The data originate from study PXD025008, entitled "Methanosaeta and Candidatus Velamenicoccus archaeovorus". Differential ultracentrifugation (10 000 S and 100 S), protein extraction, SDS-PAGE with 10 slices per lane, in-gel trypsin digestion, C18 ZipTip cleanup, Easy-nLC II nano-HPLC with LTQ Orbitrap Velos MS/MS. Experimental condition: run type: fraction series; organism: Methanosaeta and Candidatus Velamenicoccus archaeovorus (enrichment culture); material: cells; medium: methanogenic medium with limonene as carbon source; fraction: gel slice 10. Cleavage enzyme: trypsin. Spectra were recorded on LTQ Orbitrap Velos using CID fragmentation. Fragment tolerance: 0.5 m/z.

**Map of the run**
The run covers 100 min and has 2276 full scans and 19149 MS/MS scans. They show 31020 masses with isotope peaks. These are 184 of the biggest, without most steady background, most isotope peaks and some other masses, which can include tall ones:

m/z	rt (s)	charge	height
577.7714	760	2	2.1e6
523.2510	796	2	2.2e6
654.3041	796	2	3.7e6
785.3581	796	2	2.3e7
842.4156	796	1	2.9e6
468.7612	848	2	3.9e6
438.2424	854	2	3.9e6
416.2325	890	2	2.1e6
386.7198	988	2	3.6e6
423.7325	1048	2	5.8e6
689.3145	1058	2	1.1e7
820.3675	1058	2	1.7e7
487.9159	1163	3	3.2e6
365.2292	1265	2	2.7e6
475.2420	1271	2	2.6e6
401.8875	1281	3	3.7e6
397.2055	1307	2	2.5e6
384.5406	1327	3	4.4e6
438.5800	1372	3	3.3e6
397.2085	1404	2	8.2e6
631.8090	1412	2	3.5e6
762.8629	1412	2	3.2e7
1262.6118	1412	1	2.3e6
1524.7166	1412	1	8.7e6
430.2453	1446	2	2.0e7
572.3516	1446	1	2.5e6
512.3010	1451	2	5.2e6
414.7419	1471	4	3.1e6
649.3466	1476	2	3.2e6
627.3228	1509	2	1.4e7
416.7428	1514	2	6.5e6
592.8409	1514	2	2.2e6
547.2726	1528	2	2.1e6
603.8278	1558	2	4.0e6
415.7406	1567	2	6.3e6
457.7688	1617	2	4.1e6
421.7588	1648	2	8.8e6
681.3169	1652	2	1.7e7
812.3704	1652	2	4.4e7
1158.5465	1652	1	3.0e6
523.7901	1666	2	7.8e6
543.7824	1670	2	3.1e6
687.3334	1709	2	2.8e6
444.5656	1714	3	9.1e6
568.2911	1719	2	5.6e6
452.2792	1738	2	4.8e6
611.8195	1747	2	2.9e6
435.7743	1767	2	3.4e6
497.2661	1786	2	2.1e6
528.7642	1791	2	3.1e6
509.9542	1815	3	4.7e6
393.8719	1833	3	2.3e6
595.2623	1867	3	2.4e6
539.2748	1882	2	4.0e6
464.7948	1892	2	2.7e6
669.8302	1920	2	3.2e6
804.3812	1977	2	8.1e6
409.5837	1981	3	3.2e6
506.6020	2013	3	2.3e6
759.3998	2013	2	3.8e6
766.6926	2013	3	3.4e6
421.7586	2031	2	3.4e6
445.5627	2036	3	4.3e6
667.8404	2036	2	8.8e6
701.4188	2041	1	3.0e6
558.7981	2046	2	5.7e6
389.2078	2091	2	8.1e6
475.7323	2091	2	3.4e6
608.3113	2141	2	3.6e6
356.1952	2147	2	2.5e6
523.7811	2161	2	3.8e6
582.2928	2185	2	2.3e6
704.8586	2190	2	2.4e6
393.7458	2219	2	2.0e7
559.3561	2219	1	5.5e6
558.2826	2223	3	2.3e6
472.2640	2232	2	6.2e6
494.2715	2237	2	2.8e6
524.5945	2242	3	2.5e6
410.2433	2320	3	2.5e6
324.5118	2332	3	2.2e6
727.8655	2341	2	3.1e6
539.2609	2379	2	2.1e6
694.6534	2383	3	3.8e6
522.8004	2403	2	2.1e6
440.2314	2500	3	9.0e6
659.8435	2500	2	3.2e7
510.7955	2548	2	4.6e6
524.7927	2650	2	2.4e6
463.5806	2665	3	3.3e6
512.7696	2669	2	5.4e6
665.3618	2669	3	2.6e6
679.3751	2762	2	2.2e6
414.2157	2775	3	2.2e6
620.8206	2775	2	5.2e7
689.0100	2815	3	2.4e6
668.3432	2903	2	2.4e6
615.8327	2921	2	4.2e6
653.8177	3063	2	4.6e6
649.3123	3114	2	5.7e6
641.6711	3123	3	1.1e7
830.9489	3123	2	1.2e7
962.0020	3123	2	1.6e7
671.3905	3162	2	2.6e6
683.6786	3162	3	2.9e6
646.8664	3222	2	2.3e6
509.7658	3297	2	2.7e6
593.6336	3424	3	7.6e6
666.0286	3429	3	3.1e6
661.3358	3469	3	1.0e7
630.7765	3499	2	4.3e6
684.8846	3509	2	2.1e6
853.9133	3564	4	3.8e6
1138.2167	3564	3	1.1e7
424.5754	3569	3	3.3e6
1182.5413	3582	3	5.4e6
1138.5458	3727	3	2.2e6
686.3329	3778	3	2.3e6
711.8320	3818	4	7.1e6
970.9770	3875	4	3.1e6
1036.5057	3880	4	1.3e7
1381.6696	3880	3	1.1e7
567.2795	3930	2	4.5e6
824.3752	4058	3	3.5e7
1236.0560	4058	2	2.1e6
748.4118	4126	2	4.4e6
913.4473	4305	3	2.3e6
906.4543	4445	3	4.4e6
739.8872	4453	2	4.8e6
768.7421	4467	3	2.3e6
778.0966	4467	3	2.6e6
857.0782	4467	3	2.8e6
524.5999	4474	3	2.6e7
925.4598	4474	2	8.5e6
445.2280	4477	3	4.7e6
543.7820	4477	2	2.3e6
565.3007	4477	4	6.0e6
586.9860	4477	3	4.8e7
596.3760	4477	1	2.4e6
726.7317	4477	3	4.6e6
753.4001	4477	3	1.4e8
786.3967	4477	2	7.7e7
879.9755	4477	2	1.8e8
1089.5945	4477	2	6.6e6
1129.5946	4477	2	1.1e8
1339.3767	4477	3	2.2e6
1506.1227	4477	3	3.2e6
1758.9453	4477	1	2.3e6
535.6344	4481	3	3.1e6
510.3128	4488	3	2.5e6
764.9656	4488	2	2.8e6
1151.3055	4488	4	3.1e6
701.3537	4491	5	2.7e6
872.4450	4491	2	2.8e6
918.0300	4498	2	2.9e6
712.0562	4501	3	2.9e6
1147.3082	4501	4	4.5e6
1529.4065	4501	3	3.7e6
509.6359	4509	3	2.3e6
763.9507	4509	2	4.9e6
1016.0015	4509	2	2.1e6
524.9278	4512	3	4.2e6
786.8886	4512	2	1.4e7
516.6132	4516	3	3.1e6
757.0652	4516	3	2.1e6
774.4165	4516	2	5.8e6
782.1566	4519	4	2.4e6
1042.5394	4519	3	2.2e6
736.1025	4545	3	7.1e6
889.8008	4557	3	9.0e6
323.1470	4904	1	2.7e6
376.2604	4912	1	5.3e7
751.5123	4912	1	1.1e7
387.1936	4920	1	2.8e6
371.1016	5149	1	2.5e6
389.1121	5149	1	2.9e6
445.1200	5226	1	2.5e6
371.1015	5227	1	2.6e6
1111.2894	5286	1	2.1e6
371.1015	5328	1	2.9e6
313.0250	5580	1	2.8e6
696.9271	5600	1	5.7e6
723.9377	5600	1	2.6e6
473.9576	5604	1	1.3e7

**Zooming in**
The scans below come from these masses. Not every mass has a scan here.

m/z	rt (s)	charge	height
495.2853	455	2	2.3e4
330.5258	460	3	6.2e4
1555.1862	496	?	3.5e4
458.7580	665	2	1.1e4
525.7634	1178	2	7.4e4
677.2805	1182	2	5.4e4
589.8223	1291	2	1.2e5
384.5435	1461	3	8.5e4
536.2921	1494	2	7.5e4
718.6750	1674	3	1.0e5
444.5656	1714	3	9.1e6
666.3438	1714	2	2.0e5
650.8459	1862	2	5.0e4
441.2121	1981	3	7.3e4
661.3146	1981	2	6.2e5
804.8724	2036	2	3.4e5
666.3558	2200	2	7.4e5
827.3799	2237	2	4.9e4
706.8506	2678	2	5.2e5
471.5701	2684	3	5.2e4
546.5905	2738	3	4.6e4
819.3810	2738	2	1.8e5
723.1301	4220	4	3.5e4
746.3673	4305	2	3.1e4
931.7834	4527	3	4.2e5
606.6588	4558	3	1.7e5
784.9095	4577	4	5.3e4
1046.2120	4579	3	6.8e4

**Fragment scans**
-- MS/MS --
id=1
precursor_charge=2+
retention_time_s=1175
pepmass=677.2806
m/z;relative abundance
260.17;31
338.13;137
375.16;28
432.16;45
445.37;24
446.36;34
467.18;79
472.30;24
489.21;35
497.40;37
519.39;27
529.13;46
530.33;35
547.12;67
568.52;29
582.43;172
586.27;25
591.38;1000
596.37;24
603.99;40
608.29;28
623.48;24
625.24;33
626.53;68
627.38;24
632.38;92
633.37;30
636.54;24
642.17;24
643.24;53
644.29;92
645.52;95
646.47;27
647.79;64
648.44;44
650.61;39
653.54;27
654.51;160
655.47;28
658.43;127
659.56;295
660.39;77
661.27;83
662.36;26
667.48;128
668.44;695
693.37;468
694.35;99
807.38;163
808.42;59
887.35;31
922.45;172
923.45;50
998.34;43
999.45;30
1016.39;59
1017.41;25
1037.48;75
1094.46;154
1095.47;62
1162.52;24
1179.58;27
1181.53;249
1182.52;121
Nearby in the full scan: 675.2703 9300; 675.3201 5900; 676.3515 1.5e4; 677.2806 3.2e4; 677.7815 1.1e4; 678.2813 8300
Suggested sequence: TASGDDNPEEYR [near certain]
Labelled peaks: y_2 (338.13), y_3 (467.18), y_4 (596.37), y_5 (693.37), y_6 (807.38), y_7 (922.45), y_8 (1037.48), y_9 (1094.46), y_10 (1181.53), y_10++ (591.38), b_3 (260.17), b_5 (432.16), b_7 (661.27), b_9 (887.35), b_10 (1016.39), b_11 (1179.58), y_10-H2O++ (582.43), b_6-H2O (529.13), b_7-H2O (643.24), b_7-NH3 (644.29), b_10-H2O (998.34), b_11-NH3 (1162.52), prec-H2O++ (668.44), b_7 M+1 (662.36), y_5 M+1 (694.35), y_6 M+1 (808.42), y_7 M+1 (923.45), b_10 M+1 (1017.41), y_9 M+1 (1095.47), y_10 M+1 (1182.52)

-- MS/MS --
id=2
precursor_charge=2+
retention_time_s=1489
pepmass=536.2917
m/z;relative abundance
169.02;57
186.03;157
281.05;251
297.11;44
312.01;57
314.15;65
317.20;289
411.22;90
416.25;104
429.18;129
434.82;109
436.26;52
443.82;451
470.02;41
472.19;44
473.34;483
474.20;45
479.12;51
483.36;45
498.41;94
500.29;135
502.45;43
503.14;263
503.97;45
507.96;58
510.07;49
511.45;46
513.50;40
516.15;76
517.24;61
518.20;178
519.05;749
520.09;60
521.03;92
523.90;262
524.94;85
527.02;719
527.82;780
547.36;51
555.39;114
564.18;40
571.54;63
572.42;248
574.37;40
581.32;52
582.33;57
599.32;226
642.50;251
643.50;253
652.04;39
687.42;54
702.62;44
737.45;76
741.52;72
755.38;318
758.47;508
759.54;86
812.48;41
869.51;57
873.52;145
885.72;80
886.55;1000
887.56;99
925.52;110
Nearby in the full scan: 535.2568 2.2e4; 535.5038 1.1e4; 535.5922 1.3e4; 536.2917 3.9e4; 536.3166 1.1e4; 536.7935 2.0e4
Suggested sequence: GQQDAVGVGLK [near certain]
Labelled peaks: y_3 (317.20), y_4 (416.25), y_5 (473.34), y_6 (572.42), y_7 (643.50), y_8 (758.47), y_9 (886.55), y_9++ (443.82), y_10++ (507.96), b_2 (186.03), b_3 (314.15), b_4 (429.18), b_5 (500.29), b_6 (599.32), b_8 (755.38), b_9 (812.48), b_10 (925.52), y_6-NH3 (555.39), y_8-NH3 (741.52), y_9-NH3 (869.51), y_9-H2O++ (434.82), b_2-NH3 (169.02), b_3-NH3 (297.11), b_4-H2O (411.22), b_6-H2O (581.32), b_6-NH3 (582.33), b_8-H2O (737.45), prec-H2O++ (527.02), y_5 M+1 (474.20), y_8 M+1 (759.54), y_9 M+1 (887.56)

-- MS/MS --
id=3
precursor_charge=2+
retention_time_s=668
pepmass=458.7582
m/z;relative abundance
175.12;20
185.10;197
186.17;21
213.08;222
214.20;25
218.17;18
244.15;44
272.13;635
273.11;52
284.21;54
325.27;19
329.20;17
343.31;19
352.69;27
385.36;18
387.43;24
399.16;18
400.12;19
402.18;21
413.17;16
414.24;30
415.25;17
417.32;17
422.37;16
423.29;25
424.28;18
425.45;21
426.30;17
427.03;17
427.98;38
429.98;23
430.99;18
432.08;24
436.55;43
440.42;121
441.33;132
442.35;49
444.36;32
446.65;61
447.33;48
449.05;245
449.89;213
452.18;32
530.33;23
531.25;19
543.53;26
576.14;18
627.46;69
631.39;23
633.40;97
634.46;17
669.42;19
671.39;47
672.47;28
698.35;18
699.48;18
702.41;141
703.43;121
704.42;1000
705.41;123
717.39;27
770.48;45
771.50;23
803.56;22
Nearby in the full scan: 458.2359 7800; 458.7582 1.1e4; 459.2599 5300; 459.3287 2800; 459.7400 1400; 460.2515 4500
Suggested sequence: LVAGEQATK [near certain]
Labelled peaks: y_4 (447.33), y_6 (633.40), y_7 (704.42), y_8 (803.56), b_2 (213.08), b_3 (284.21), b_8 (770.48), a_2 (185.10), y_6 M+1 (634.46), y_7 M+1 (705.41), b_8 M+1 (771.50)

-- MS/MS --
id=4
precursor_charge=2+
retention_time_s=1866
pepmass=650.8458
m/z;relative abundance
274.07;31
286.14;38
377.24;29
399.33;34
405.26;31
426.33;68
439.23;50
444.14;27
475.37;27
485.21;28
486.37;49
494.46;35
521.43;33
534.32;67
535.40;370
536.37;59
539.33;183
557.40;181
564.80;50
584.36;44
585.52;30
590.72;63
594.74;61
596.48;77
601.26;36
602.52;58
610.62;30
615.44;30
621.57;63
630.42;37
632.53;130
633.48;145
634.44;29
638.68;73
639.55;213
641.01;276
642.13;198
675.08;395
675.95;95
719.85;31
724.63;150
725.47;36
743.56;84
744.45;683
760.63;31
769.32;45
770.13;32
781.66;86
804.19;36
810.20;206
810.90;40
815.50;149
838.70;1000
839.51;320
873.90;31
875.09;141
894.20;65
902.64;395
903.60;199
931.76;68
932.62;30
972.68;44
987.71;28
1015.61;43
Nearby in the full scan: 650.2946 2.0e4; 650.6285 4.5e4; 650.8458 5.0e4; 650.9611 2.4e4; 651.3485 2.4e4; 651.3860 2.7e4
Suggested sequence: TALLSAPGDAQTR [very likely]
Labelled peaks: y_4 (475.37), y_7 (744.45), y_8 (815.50), y_9 (902.64), y_10 (1015.61), b_3 (286.14), b_4 (399.33), b_5 (486.37), b_6 (557.40), y_6-NH3 (630.42), b_6-H2O (539.33), y_9 M+1 (903.60)

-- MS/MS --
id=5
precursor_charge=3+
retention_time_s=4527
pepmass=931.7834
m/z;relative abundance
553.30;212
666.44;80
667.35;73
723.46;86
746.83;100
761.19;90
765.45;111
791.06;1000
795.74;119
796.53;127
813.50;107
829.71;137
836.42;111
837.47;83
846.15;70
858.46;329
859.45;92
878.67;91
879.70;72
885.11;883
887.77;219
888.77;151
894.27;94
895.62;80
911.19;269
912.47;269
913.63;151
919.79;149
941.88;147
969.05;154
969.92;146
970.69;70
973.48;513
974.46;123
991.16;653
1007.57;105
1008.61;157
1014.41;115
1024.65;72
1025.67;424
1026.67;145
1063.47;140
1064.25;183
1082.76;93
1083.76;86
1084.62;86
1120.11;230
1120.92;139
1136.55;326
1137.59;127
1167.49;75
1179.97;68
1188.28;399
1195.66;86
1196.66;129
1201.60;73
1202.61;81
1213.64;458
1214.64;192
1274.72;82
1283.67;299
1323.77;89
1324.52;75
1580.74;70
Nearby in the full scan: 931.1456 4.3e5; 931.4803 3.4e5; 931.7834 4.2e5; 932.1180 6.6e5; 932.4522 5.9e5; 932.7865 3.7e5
Suggested sequence: NIGNDISVVIGMPSLFYDPENVDER [very likely]
Labelled peaks: y_7 (858.46), y_8 (973.48), y_9 (1136.55), y_13 (1580.74), y_13++ (791.06), y_15++ (885.11), y_16++ (941.88), y_17++ (991.16), b_8 (813.50), b_9 (912.47), b_10 (1025.67), b_11 (1082.76), b_12 (1213.64), b_16++ (829.71), b_17++ (911.19), b_22++ (1188.28), y_23-H2O++ (1274.72), b_8-NH3 (796.53), b_10-H2O (1007.57), b_12-H2O (1195.66), b_12-NH3 (1196.66), y_10 or y_23++ (1283.67), y_7 M+1 (859.45), b_9 M+1 (913.63), y_8 M+1 (974.46), b_10 M+1 (1026.67), y_9 M+1 (1137.59), b_12 M+1 (1214.64)

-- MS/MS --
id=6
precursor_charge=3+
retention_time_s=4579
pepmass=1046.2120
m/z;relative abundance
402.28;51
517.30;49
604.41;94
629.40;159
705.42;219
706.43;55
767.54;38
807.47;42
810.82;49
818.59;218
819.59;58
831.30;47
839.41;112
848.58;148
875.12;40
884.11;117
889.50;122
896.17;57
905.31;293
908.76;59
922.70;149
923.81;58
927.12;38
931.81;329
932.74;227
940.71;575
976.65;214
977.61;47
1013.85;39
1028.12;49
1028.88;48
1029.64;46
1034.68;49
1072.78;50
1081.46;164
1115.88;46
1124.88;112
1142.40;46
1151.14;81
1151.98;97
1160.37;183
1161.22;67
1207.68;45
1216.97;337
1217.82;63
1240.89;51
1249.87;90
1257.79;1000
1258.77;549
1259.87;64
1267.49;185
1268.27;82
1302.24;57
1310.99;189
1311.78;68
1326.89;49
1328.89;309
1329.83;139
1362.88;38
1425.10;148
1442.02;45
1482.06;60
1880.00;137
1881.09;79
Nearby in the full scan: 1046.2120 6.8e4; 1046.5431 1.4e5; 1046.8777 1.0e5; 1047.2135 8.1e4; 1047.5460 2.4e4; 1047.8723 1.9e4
Suggested sequence: RIFSSTDLESLLM(ox)GELAPLASAITSDINR [near certain]
Labelled peaks: y_3 (402.28), y_4 (517.30), y_5 (604.41), y_6 (705.42), y_7 (818.59), y_8 (889.50), y_9 (976.65), y_12 (1257.79), y_12++ (629.40), y_13 (1328.89), y_14 (1442.02), b_7 (807.47), b_11 (1249.87), b_12 (1362.88), b_15++ (848.58), b_16++ (905.31), b_17 (1880.00), b_17++ (940.71), b_20++ (1081.46), b_21++ (1124.88), b_22++ (1160.37), b_23++ (1216.97), b_24++ (1267.49), b_25++ (1310.99), b_27++ (1425.10), b_15-H2O++ (839.41), b_16-H2O++ (896.17), b_17-H2O++ (931.81), b_21-H2O++ (1115.88), b_22-H2O++ (1151.14), b_23-H2O++ (1207.68), y_6 M+1 (706.43), y_7 M+1 (819.59), y_9 M+1 (977.61), y_12 M+1 (1258.77), y_13 M+1 (1329.83), b_17 M+1 (1881.09)

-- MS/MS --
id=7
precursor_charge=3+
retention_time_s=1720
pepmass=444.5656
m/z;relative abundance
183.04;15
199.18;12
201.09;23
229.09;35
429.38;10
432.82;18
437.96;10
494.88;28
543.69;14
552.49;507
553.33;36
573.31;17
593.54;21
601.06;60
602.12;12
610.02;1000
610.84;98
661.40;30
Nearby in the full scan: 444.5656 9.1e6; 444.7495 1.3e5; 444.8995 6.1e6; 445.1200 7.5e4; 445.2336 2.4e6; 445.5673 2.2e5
Suggested sequence: IDDNTRIEIDK [near certain]
Labelled peaks: y_8++ (494.88), y_9++ (552.49), y_10++ (610.02), b_2 (229.09), b_10++ (593.54), a_2 (201.09)

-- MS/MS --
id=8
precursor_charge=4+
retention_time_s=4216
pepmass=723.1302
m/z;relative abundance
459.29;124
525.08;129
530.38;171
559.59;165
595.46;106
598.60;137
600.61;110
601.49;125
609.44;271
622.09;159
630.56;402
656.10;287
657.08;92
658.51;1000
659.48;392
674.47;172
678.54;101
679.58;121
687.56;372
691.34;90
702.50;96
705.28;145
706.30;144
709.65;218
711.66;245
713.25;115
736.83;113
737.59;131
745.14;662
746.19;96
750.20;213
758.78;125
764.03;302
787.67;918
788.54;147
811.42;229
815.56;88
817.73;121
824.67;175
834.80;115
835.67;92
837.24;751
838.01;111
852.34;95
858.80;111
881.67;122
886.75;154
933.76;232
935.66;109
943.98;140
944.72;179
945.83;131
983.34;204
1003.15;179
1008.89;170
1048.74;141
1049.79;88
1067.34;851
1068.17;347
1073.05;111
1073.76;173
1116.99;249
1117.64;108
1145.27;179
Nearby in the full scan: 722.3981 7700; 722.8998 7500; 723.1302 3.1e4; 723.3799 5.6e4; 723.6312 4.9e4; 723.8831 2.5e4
Suggested sequence: NKGFQVAEEDVVTVMLEDKVGAAAAVAK [near certain]
Labelled peaks: y_5 (459.29), y_6 (530.38), y_7 (601.49), y_8 (658.51), y_14++ (687.56), y_15++ (736.83), y_17++ (837.24), y_18++ (886.75), y_19++ (943.98), y_21++ (1073.05), b_11++ (609.44), b_14++ (758.78), b_15++ (824.67), b_18++ (1003.15), b_19++ (1067.34), b_21++ (1145.27), b_21+++ (764.03), b_7 or b_20+++ (745.14), y_16++ or b_22+++ (787.67), y_8 M+1 (659.48)

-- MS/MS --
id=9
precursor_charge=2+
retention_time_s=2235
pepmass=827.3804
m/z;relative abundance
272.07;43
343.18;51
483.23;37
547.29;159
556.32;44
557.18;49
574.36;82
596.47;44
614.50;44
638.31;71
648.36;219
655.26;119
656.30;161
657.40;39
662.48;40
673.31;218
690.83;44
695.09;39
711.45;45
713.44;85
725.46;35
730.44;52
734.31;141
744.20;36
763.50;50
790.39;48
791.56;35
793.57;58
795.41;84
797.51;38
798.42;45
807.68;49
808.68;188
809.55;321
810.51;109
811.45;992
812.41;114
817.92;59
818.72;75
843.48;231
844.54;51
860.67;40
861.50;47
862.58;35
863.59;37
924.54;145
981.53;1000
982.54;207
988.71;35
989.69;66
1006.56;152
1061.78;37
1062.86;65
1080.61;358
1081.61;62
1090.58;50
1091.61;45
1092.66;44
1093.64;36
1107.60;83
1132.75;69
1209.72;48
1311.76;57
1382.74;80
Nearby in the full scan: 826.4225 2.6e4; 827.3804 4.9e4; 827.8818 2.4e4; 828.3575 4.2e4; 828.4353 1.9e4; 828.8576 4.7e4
Suggested sequence: DASGNEVGIYTGM(ox)APR [near certain]
Labelled peaks: y_3 (343.18), y_5 (547.29), y_6 (648.36), y_7 (811.45), y_8 (924.54), y_9 (981.53), y_10 (1080.61), y_11 (1209.72), y_12++ (662.48), y_14++ (734.31), b_6 (574.36), b_7 (673.31), b_8 (730.44), b_9 (843.48), b_10 (1006.56), b_11 (1107.60), b_13 (1311.76), b_14 (1382.74), b_6-H2O (556.32), b_6-NH3 (557.18), b_7-H2O (655.26), b_7-NH3 (656.30), b_8-NH3 (713.44), b_11-NH3 (1090.58), b_7-NH3 M+1 (657.40), y_7 M+1 (812.41), b_9 M+1 (844.54), y_9 M+1 (982.54), y_10 M+1 (1081.61)

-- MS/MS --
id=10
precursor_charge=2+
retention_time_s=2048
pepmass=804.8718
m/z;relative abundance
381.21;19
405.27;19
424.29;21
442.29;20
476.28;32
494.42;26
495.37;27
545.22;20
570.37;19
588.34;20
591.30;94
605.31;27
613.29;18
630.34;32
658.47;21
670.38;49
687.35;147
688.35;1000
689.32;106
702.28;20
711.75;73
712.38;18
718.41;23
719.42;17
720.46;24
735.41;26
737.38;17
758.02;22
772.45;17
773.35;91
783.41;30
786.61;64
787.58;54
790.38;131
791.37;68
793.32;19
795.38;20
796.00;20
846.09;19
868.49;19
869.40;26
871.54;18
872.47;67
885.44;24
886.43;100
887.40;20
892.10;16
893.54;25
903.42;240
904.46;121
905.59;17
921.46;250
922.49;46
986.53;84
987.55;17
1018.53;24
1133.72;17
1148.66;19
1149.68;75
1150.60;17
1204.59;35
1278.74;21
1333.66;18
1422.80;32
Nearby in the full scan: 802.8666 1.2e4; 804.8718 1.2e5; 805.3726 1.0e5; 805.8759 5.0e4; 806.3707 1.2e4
Suggested sequence: unassigned

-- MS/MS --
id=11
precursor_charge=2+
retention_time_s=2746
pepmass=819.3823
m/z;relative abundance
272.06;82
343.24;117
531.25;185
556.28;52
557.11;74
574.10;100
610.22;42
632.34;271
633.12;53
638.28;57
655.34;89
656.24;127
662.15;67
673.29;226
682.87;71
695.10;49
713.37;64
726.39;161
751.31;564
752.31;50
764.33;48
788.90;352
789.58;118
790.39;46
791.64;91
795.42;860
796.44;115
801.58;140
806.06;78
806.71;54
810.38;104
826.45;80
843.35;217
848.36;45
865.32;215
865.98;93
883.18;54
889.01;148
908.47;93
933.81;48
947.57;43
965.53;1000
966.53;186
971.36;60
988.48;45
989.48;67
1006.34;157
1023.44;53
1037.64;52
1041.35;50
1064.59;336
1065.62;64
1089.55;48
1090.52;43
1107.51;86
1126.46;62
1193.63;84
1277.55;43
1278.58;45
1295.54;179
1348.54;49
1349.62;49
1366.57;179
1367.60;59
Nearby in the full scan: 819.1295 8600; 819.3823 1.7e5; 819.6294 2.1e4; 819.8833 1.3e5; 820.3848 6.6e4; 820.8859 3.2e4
Compared with scan 9, the neutral mass is about 16.00 Da lighter. Shared peaks include that scan's b_6, b_7, b_9, b_10, b_11 and y_3. Moved by the same mass: scan 9's b_13 to 1295.54, b_14 to 1366.57, y_5 to 531.25, y_6 to 632.34, y_7 to 795.42.
Suggested sequence: DASGNEVGIYTGMAPR [near certain]
Labelled peaks: y_2 (272.06), y_3 (343.24), y_5 (531.25), y_6 (632.34), y_7 (795.42), y_8 (908.47), y_9 (965.53), y_10 (1064.59), y_11 (1193.63), y_13++ (682.87), y_14++ (726.39), b_6 (574.10), b_7 (673.29), b_9 (843.35), b_10 (1006.34), b_11 (1107.51), b_13 (1295.54), b_14 (1366.57), y_9-H2O (947.57), b_6-H2O (556.28), b_6-NH3 (557.11), b_7-H2O (655.34), b_7-NH3 (656.24), b_8-NH3 (713.37), b_9-NH3 (826.45), b_10-H2O (988.48), b_10-NH3 (989.48), b_11-H2O (1089.55), b_13-H2O (1277.55), b_13-NH3 (1278.58), b_14-H2O (1348.54), prec-H2O++ (810.38), y_7 M+1 (796.44), y_9 M+1 (966.53), y_10 M+1 (1065.62), b_14 M+1 (1367.60)

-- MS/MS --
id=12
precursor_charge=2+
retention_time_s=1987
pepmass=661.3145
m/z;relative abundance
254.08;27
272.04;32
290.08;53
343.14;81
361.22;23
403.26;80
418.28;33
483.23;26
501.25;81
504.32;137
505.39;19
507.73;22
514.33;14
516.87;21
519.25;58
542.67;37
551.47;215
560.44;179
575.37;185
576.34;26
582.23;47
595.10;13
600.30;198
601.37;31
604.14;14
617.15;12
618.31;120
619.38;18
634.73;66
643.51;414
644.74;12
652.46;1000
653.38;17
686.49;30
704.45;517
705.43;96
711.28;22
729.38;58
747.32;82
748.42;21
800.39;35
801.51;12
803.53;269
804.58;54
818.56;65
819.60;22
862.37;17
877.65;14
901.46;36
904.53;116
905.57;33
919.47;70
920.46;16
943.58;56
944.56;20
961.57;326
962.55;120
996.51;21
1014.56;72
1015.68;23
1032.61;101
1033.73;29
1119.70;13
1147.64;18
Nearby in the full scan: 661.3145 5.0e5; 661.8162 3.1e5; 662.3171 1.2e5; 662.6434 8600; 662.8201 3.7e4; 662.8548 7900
Suggested sequence: DSSAGTVEATIDR [near certain]
Labelled peaks: y_3 (403.26), y_4 (504.32), y_5 (575.37), y_6 (704.45), y_7 (803.53), y_8 (904.53), y_9 (961.57), y_10 (1032.61), y_10++ (516.87), y_11++ (560.44), b_4 (361.22), b_5 (418.28), b_6 (519.25), b_7 (618.31), b_8 (747.32), b_9 (818.56), b_10 (919.47), y_6-H2O (686.49), y_9-H2O (943.58), y_11-H2O++ (551.47), b_4-H2O (343.14), b_6-H2O (501.25), b_7-H2O (600.30), b_8-H2O (729.38), b_9-H2O (800.39), b_10-H2O (901.46), prec-H2O++ (652.46), y_4 M+1 (505.39), y_5 M+1 (576.34), b_7-H2O M+1 (601.37), b_7 M+1 (619.38), y_6 M+1 (705.43), b_8 M+1 (748.42), b_9-H2O M+1 (801.51), y_7 M+1 (804.58), b_9 M+1 (819.60), y_8 M+1 (905.57), b_10 M+1 (920.46), y_9 M+1 (962.55), y_10 M+1 (1033.73)

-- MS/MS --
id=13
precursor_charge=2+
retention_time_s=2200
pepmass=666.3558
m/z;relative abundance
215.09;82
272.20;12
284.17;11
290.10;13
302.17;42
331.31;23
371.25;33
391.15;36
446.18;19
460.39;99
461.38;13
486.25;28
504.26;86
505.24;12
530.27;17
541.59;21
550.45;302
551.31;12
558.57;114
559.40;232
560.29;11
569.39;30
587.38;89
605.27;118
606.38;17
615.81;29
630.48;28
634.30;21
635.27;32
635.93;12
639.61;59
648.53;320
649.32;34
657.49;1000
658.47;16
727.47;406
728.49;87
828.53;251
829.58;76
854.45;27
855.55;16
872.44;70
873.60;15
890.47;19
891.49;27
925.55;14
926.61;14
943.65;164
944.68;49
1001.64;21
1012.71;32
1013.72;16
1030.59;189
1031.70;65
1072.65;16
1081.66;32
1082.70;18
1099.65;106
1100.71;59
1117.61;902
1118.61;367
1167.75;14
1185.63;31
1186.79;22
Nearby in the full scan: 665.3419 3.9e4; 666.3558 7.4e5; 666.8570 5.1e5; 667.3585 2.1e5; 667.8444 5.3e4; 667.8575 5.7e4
Suggested sequence: TLSSDTPAVEALK [near certain]
Labelled peaks: y_3 (331.31), y_4 (460.39), y_5 (559.40), y_6 (630.48), y_7 (727.47), y_8 (828.53), y_9 (943.65), y_10 (1030.59), y_11 (1117.61), y_12++ (615.81), b_2 (215.09), b_3 (302.17), b_5 (504.26), b_6 (605.27), b_9 (872.44), b_10 (1001.64), b_12 (1185.63), y_10-H2O (1012.71), y_11-H2O (1099.65), y_11-H2O++ (550.45), b_4-H2O (371.25), b_5-H2O (486.25), b_6-H2O (587.38), b_9-H2O (854.45), prec-H2O++ (657.49), y_4 M+1 (461.38), b_5 M+1 (505.24), y_5 M+1 (560.29), b_6 M+1 (606.38), y_7 M+1 (728.49), y_8 M+1 (829.58), b_9-H2O M+1 (855.55), b_9 M+1 (873.60), y_9 M+1 (944.68), y_10-H2O M+1 (1013.72), y_10 M+1 (1031.70), y_11-H2O M+1 (1100.71), y_11 M+1 (1118.61), b_12 M+1 (1186.79)

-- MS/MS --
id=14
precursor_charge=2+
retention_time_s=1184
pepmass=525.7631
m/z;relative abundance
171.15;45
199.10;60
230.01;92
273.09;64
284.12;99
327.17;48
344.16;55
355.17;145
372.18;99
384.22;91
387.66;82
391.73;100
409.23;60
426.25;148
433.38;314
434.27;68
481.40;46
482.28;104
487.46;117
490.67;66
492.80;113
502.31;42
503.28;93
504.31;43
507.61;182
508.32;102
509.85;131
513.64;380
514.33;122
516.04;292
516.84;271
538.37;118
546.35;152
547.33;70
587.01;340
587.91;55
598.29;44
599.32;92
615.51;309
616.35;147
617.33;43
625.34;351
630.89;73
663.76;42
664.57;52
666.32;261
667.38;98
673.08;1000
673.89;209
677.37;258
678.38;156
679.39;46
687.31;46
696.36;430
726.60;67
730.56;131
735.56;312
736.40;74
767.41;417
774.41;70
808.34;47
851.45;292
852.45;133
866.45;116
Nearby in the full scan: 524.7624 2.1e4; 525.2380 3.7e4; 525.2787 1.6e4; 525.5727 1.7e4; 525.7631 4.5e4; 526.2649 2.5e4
Suggested sequence: none found

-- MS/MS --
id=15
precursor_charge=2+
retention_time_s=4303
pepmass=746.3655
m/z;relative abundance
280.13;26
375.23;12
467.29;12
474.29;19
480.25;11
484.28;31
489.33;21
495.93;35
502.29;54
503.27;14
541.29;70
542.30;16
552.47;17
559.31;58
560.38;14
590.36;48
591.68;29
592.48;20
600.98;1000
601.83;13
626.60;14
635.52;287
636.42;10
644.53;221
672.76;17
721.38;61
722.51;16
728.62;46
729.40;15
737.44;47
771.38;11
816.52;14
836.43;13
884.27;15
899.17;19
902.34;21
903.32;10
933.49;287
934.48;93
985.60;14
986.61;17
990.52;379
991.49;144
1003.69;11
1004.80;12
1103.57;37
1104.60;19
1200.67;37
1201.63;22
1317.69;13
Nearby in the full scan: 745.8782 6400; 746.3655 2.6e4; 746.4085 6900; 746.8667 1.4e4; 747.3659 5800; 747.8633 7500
Suggested sequence: FGSPLGPDMTNSIR [near certain]
Labelled peaks: y_3 (375.23), y_4 (489.33), y_5 (590.36), y_6 (721.38), y_8 (933.49), y_9 (990.52), y_9++ (495.93), y_10 (1103.57), y_11 (1200.67), y_11++ (600.98), y_12++ (644.53), b_5 (502.29), b_6 (559.31), b_8 (771.38), b_9 (902.34), b_13 (1317.69), y_12-H2O++ (635.52), b_5-H2O (484.28), b_6-H2O (541.29), prec-H2O++ (737.44), b_5 M+1 (503.27), b_6-H2O M+1 (542.30), b_6 M+1 (560.38), y_6 M+1 (722.51), b_9 M+1 (903.32), y_8 M+1 (934.48), y_9 M+1 (991.49), y_10 M+1 (1104.60), y_11 M+1 (1201.63)

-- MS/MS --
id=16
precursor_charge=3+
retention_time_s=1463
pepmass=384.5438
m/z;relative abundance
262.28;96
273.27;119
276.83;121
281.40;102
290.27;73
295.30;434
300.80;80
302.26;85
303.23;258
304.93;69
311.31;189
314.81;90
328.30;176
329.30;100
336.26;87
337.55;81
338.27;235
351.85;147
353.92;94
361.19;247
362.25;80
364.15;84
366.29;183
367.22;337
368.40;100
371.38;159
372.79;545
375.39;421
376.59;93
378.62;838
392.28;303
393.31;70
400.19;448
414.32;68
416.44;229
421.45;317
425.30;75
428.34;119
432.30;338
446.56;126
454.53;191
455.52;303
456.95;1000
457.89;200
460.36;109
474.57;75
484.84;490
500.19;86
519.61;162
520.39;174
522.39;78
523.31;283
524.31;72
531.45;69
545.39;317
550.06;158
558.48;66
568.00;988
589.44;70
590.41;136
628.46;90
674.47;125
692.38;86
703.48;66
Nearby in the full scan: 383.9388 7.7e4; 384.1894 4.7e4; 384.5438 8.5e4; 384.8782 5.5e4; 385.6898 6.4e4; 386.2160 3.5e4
Suggested sequence: QLHVEIEQR [very likely]
Labelled peaks: y_2 (303.23), y_3 (432.30), y_4 (545.39), y_4++ (273.27), y_5 (674.47), b_7++ (425.30), y_3-H2O (414.32), b_5-H2O (589.44), b_6-NH3 (703.48), b_3-H2O or b_6++ (361.19), prec-H2O+++ (378.62)

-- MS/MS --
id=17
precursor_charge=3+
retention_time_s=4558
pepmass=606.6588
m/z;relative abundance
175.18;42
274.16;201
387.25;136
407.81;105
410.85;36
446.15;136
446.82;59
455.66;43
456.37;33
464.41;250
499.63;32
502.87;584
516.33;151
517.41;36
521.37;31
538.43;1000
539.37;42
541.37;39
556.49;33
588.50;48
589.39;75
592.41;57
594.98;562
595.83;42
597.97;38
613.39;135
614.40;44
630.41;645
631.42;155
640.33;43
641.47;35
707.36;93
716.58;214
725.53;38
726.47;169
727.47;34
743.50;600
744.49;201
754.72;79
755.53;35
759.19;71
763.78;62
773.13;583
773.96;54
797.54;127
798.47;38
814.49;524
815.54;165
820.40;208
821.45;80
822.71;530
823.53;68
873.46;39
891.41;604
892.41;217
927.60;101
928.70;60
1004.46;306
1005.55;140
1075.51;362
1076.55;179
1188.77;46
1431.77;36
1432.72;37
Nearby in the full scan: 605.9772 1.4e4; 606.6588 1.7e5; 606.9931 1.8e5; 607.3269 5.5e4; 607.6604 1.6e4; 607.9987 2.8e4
Suggested sequence: YEDLADLAIALNEIVR [near certain]
Labelled peaks: y_1 (175.18), y_2 (274.16), y_3 (387.25), y_4 (516.33), y_5 (630.41), y_6 (743.50), y_7 (814.49), y_7++ (407.81), y_8 (927.60), y_8++ (464.41), y_10++ (556.49), b_4 (521.37), b_5 (592.41), b_7 (820.40), b_8 (891.41), b_8++ (446.15), b_9 (1004.46), b_9++ (502.87), b_10 (1075.51), b_10++ (538.43), b_11 (1188.77), b_11++ (594.98), b_13 (1431.77), b_13++ (716.58), b_14++ (773.13), b_15++ (822.71), y_5-NH3 (613.39), y_6-H2O (725.53), y_6-NH3 (726.47), y_7-NH3 (797.54), b_8-H2O (873.46), b_6 or b_13-H2O++ (707.36), y_4 M+1 (517.41), y_5-NH3 M+1 (614.40), y_5 M+1 (631.42), y_6-NH3 M+1 (727.47), y_6 M+1 (744.49), y_7-NH3 M+1 (798.47), y_7 M+1 (815.54), b_7 M+1 (821.45), b_8 M+1 (892.41), y_8 M+1 (928.70), b_9 M+1 (1005.55), b_10 M+1 (1076.55), b_13 M+1 (1432.72)

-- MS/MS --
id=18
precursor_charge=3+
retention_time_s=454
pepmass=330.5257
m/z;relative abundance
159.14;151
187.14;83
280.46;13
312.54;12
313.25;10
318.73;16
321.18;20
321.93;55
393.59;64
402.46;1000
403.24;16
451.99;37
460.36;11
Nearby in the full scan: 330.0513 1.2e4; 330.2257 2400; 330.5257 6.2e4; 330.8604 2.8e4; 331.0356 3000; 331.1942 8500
Suggested sequence: SVNKTEAIK [very likely]
Labelled peaks: y_7++ (402.46), y_8++ (451.99), b_2 (187.14), b_6-H2O++ (321.18), a_2 (159.14)

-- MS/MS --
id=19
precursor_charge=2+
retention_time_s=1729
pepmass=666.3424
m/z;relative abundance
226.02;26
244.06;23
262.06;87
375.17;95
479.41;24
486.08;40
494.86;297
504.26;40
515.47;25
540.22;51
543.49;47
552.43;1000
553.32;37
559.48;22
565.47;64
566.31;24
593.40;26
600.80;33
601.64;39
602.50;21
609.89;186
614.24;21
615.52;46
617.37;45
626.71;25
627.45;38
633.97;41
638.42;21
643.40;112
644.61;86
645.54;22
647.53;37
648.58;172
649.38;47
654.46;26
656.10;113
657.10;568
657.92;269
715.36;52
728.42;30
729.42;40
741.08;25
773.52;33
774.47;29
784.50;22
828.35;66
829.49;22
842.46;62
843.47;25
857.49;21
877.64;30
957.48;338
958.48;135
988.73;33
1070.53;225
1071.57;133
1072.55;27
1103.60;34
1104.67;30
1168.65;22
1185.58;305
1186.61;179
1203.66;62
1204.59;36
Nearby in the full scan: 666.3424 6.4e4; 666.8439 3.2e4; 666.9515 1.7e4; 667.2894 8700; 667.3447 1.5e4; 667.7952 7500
Same neutral mass as scan 7, in a different charge state and at about the same time. Recurring here: scan 7's y_8++, y_9++ and y_10++.
Suggested sequence: IDDNTRIEIDK [near certain]
Labelled peaks: y_2 (262.06), y_3 (375.17), y_4 (504.26), y_5 (617.37), y_6 (773.52), y_8++ (494.86), y_9 (1103.60), y_9++ (552.43), y_10++ (609.89), b_6 (715.36), b_7 (828.35), b_8 (957.48), b_9 (1070.53), b_10 (1185.58), y_2-H2O (244.06), y_7-NH3 (857.49), prec-H2O++ (657.10), b_7 M+1 (829.49), b_8 M+1 (958.48), b_9 M+1 (1071.57), y_9 M+1 (1104.67), b_10 M+1 (1186.61)

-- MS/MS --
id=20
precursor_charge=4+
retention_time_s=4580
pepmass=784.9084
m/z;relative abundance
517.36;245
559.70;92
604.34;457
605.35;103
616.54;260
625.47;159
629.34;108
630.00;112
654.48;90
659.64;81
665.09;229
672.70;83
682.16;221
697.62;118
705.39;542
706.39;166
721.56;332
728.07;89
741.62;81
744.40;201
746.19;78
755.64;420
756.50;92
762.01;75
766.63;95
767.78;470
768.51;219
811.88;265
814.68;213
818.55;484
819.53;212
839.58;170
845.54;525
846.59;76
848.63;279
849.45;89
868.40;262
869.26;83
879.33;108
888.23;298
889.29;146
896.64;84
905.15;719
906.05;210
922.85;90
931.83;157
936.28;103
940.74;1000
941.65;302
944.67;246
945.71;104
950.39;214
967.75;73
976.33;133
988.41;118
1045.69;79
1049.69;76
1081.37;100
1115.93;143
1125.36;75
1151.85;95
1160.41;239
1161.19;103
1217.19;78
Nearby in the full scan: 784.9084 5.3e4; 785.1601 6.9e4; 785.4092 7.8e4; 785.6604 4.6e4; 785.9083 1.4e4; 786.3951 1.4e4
Same neutral mass as scan 6, in a different charge state and at about the same time. Recurring here: scan 6's b_15++, b_16++, b_17++, b_20++, y_4, y_5, y_6 and y_7.
Suggested sequence: RIFSSTDLESLLM(ox)GELAPLASAITSDINR [near certain]
Labelled peaks: y_4 (517.36), y_5 (604.34), y_6 (705.39), y_7 (818.55), y_13++ (665.09), y_14++ (721.56), y_16++ (814.68), y_17++ (888.23), y_18++ (944.67), b_9 (1049.69), b_11++ (625.47), b_12++ (682.16), b_13++ (755.64), b_15++ (848.63), b_16++ (905.15), b_17++ (940.74), b_19++ (1045.69), b_20++ (1081.37), b_22++ or y_11 (1160.41), y_5 M+1 (605.35), y_6 M+1 (706.39), y_7 M+1 (819.53)

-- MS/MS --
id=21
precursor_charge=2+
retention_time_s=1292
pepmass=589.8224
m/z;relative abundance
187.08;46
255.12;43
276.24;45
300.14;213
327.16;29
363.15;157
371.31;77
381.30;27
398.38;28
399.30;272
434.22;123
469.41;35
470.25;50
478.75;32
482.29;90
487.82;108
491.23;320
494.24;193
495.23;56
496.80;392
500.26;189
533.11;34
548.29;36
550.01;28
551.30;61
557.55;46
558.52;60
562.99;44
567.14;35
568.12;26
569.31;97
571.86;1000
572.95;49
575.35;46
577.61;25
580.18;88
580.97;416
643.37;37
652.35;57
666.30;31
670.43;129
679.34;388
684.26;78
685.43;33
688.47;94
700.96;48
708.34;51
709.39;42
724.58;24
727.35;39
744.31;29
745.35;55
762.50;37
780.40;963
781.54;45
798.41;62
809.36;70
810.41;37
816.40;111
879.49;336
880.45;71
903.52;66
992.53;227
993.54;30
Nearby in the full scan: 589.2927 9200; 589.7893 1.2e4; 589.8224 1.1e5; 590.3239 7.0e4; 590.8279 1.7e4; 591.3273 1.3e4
Suggested sequence: SVLVTSTGASTR [near certain]
Labelled peaks: y_2 (276.24), y_3 (363.15), y_4 (434.22), y_5 (491.23), y_7 (679.34), y_8 (780.40), y_9 (879.49), y_10 (992.53), y_10++ (496.80), b_2 (187.08), b_3 (300.14), b_4 (399.30), b_5 (500.26), b_7 (688.47), b_8 (745.35), b_9 (816.40), b_10 (903.52), y_6-NH3 (575.35), y_10-H2O++ (487.82), b_4-H2O (381.30), b_5-H2O (482.29), b_6-H2O (569.31), b_7-H2O (670.43), b_8-H2O (727.35), b_9-H2O (798.41), a_4 (371.31), prec-H2O++ (580.97), y_8 M+1 (781.54), y_9 M+1 (880.45), y_10 M+1 (993.54)

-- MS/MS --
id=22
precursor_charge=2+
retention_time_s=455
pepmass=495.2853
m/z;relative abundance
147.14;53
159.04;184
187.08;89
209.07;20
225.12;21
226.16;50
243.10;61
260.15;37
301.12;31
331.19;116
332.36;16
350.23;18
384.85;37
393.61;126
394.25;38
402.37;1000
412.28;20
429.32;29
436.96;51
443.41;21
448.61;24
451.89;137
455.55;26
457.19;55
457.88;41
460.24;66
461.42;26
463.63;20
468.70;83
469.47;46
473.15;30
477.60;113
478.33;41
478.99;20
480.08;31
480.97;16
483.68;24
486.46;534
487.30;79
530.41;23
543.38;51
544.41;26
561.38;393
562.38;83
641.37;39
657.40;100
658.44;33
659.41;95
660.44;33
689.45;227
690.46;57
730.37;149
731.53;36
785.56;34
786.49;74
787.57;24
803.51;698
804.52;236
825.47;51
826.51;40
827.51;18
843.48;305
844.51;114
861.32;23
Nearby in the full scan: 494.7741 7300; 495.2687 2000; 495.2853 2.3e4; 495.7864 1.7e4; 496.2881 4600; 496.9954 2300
The same neutral mass as scan 18, at another charge and at about the same time. The peaks in common include scan 18's b_2, y_7++ and y_8++.
Suggested sequence: SVNKTEAIK [near certain]
Labelled peaks: y_1 (147.14), y_2 (260.15), y_3 (331.19), y_4 (460.24), y_5 (561.38), y_6 (689.45), y_7 (803.51), y_7++ (402.37), y_8++ (451.89), b_2 (187.08), b_3 (301.12), b_4 (429.32), b_5 (530.41), b_6 (659.41), b_7 (730.37), b_8 (843.48), y_5-H2O (543.38), y_7-H2O (785.56), y_7-NH3 (786.49), b_4-NH3 (412.28), b_6-H2O (641.37), b_8-H2O (825.47), a_2 (159.04), prec-H2O++ (486.46), y_4 M+1 (461.42), y_5 M+1 (562.38), b_6 M+1 (660.44), y_6 M+1 (690.46), b_7 M+1 (731.53), y_7-NH3 M+1 (787.57), y_7 M+1 (804.52), b_8 M+1 (844.51)

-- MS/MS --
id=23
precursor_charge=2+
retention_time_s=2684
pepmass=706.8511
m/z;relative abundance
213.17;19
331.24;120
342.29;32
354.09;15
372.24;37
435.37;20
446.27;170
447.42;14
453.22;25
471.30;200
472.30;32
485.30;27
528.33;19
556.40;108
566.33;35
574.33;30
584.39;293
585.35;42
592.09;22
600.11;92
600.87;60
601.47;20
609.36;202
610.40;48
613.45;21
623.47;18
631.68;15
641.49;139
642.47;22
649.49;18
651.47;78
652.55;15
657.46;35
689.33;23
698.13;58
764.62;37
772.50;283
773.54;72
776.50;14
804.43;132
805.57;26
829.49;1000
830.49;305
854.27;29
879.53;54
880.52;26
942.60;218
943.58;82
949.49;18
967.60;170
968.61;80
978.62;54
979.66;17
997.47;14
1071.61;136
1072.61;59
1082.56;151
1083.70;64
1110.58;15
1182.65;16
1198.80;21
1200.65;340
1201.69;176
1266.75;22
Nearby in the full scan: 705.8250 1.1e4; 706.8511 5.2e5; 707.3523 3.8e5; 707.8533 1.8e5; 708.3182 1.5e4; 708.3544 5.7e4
Suggested sequence: VIEEIGYYDPSK [near certain]
Labelled peaks: y_3 (331.24), y_4 (446.27), y_5 (609.36), y_6 (772.50), y_7 (829.49), y_8 (942.60), y_9 (1071.61), y_10 (1200.65), y_11++ (657.46), b_3 (342.29), b_4 (471.30), b_5 (584.39), b_6 (641.49), b_7 (804.43), b_8 (967.60), b_9 (1082.56), b_11 (1266.75), y_10-H2O (1182.65), b_4-H2O (453.22), b_5-H2O (566.33), b_6-H2O (623.47), a_5 (556.40), a_6 (613.45), prec-H2O++ (698.13), y_4 M+1 (447.42), b_4 M+1 (472.30), b_5 M+1 (585.35), y_5 M+1 (610.40), b_6 M+1 (642.47), y_6 M+1 (773.54), b_7 M+1 (805.57), y_7 M+1 (830.49), y_8 M+1 (943.58), b_8 M+1 (968.61), y_9 M+1 (1072.61), b_9 M+1 (1083.70), y_10 M+1 (1201.69)

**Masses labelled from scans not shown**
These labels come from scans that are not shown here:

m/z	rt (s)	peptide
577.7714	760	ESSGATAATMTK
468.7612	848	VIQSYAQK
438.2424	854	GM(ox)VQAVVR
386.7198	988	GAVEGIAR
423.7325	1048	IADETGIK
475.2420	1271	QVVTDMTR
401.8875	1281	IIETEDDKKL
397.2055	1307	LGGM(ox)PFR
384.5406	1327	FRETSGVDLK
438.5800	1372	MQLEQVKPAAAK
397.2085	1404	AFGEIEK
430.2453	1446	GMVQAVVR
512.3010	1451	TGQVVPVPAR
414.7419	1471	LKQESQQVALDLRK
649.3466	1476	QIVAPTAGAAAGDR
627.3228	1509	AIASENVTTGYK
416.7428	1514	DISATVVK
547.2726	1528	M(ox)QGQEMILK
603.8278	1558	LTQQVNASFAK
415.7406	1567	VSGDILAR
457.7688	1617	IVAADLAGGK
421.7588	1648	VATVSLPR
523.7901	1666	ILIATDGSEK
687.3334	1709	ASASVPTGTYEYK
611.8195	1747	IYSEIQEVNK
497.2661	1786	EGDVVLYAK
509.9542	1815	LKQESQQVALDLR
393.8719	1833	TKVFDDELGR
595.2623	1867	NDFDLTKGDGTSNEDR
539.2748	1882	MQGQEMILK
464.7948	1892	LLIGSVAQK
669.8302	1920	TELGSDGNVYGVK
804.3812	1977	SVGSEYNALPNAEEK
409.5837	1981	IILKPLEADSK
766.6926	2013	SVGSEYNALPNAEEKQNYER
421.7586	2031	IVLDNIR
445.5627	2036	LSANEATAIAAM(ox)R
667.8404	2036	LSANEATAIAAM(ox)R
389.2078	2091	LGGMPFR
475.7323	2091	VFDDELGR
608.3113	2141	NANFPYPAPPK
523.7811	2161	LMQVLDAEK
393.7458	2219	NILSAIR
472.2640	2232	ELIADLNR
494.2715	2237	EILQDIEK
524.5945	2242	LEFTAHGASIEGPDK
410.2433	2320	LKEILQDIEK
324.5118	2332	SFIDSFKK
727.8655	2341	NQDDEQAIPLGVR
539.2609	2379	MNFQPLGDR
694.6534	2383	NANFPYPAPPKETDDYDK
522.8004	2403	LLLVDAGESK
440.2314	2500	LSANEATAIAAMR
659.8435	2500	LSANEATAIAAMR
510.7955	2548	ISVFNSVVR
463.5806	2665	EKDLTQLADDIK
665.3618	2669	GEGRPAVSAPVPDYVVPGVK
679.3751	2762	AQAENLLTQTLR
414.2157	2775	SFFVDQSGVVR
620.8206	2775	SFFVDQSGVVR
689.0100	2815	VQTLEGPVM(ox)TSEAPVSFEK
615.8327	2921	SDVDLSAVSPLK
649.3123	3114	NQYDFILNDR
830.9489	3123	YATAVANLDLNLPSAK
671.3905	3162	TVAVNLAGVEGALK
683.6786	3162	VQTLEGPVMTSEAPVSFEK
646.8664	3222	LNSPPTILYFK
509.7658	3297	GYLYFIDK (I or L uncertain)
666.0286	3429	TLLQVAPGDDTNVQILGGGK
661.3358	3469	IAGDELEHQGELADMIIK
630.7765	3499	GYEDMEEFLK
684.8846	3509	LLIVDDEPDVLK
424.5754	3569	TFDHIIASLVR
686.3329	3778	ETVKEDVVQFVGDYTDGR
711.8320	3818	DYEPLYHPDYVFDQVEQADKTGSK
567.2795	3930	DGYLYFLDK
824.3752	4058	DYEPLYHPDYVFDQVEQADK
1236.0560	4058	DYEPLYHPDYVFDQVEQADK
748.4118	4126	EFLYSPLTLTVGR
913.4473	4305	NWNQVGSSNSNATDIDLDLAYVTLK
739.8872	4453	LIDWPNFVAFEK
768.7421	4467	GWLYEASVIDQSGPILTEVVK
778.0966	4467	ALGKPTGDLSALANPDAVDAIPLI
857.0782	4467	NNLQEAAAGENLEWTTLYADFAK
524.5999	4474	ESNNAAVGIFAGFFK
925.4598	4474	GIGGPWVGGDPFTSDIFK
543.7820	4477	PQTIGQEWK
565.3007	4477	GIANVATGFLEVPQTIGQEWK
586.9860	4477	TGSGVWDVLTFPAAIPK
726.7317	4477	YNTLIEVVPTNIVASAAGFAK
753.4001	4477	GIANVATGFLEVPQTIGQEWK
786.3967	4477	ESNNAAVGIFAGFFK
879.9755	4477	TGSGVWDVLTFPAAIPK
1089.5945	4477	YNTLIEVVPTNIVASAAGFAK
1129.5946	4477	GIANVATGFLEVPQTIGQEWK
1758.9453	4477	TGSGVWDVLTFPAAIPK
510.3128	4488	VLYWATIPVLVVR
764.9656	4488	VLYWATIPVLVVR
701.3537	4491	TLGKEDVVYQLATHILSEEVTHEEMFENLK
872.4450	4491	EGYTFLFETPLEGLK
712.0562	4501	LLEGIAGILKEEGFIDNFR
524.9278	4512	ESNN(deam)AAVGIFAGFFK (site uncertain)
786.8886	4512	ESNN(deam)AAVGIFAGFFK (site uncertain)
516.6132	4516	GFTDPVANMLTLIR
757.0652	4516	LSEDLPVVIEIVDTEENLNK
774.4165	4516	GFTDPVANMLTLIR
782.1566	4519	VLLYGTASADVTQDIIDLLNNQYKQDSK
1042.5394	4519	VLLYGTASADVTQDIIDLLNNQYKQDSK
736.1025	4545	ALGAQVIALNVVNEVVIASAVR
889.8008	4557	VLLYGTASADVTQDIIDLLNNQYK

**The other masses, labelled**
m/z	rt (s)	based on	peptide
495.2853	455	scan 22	SVNKTEAIK
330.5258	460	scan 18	SVNKTEAIK
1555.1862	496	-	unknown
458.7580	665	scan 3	LVAGEQATK
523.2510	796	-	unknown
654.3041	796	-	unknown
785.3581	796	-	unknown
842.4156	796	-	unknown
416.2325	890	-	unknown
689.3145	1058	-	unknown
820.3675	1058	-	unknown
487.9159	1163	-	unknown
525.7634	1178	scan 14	unknown
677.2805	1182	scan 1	TASGDDNPEEYR
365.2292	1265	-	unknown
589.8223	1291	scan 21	SVLVTSTGASTR
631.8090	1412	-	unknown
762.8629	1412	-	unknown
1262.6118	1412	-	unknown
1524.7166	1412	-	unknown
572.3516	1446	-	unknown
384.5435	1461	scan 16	QLHVEIEQR
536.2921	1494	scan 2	GQQDAVGVGLK
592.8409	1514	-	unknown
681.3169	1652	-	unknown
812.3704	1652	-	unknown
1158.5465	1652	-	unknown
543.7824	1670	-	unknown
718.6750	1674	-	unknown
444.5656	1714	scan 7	IDDNTRIEIDK
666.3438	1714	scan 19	IDDNTRIEIDK
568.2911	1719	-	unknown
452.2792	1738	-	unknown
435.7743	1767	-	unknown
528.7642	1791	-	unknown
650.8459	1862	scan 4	TALLSAPGDAQTR
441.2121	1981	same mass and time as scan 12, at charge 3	DSSAGTVEATIDR
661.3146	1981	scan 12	DSSAGTVEATIDR
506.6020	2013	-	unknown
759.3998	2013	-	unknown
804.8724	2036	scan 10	unknown
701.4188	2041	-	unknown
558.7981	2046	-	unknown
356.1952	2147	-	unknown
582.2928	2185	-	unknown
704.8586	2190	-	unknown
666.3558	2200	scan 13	TLSSDTPAVEALK
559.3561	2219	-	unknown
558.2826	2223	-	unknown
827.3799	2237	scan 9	DASGNEVGIYTGM(ox)APR
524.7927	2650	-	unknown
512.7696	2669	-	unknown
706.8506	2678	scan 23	VIEEIGYYDPSK
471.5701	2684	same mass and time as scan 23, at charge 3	VIEEIGYYDPSK
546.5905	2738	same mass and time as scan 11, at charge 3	DASGNEVGIYTGMAPR
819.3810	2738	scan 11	DASGNEVGIYTGMAPR
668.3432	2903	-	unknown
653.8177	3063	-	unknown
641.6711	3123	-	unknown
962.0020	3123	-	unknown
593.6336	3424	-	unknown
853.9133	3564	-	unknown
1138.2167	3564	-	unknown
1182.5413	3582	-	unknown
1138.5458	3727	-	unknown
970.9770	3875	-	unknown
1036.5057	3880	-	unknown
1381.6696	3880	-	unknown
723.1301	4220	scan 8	NKGFQVAEEDVVTVMLEDKVGAAAAVAK
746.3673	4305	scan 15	FGSPLGPDMTNSIR
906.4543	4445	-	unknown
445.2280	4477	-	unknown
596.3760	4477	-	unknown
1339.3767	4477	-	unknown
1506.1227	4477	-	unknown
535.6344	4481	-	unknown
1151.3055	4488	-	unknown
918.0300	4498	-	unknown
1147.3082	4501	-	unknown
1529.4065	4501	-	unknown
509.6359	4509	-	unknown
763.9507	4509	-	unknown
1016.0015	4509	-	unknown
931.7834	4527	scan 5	NIGNDISVVIGMPSLFYDPENVDER
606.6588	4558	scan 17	YEDLADLAIALNEIVR
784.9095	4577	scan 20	RIFSSTDLESLLM(ox)GELAPLASAITSDINR
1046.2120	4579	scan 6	RIFSSTDLESLLM(ox)GELAPLASAITSDINR
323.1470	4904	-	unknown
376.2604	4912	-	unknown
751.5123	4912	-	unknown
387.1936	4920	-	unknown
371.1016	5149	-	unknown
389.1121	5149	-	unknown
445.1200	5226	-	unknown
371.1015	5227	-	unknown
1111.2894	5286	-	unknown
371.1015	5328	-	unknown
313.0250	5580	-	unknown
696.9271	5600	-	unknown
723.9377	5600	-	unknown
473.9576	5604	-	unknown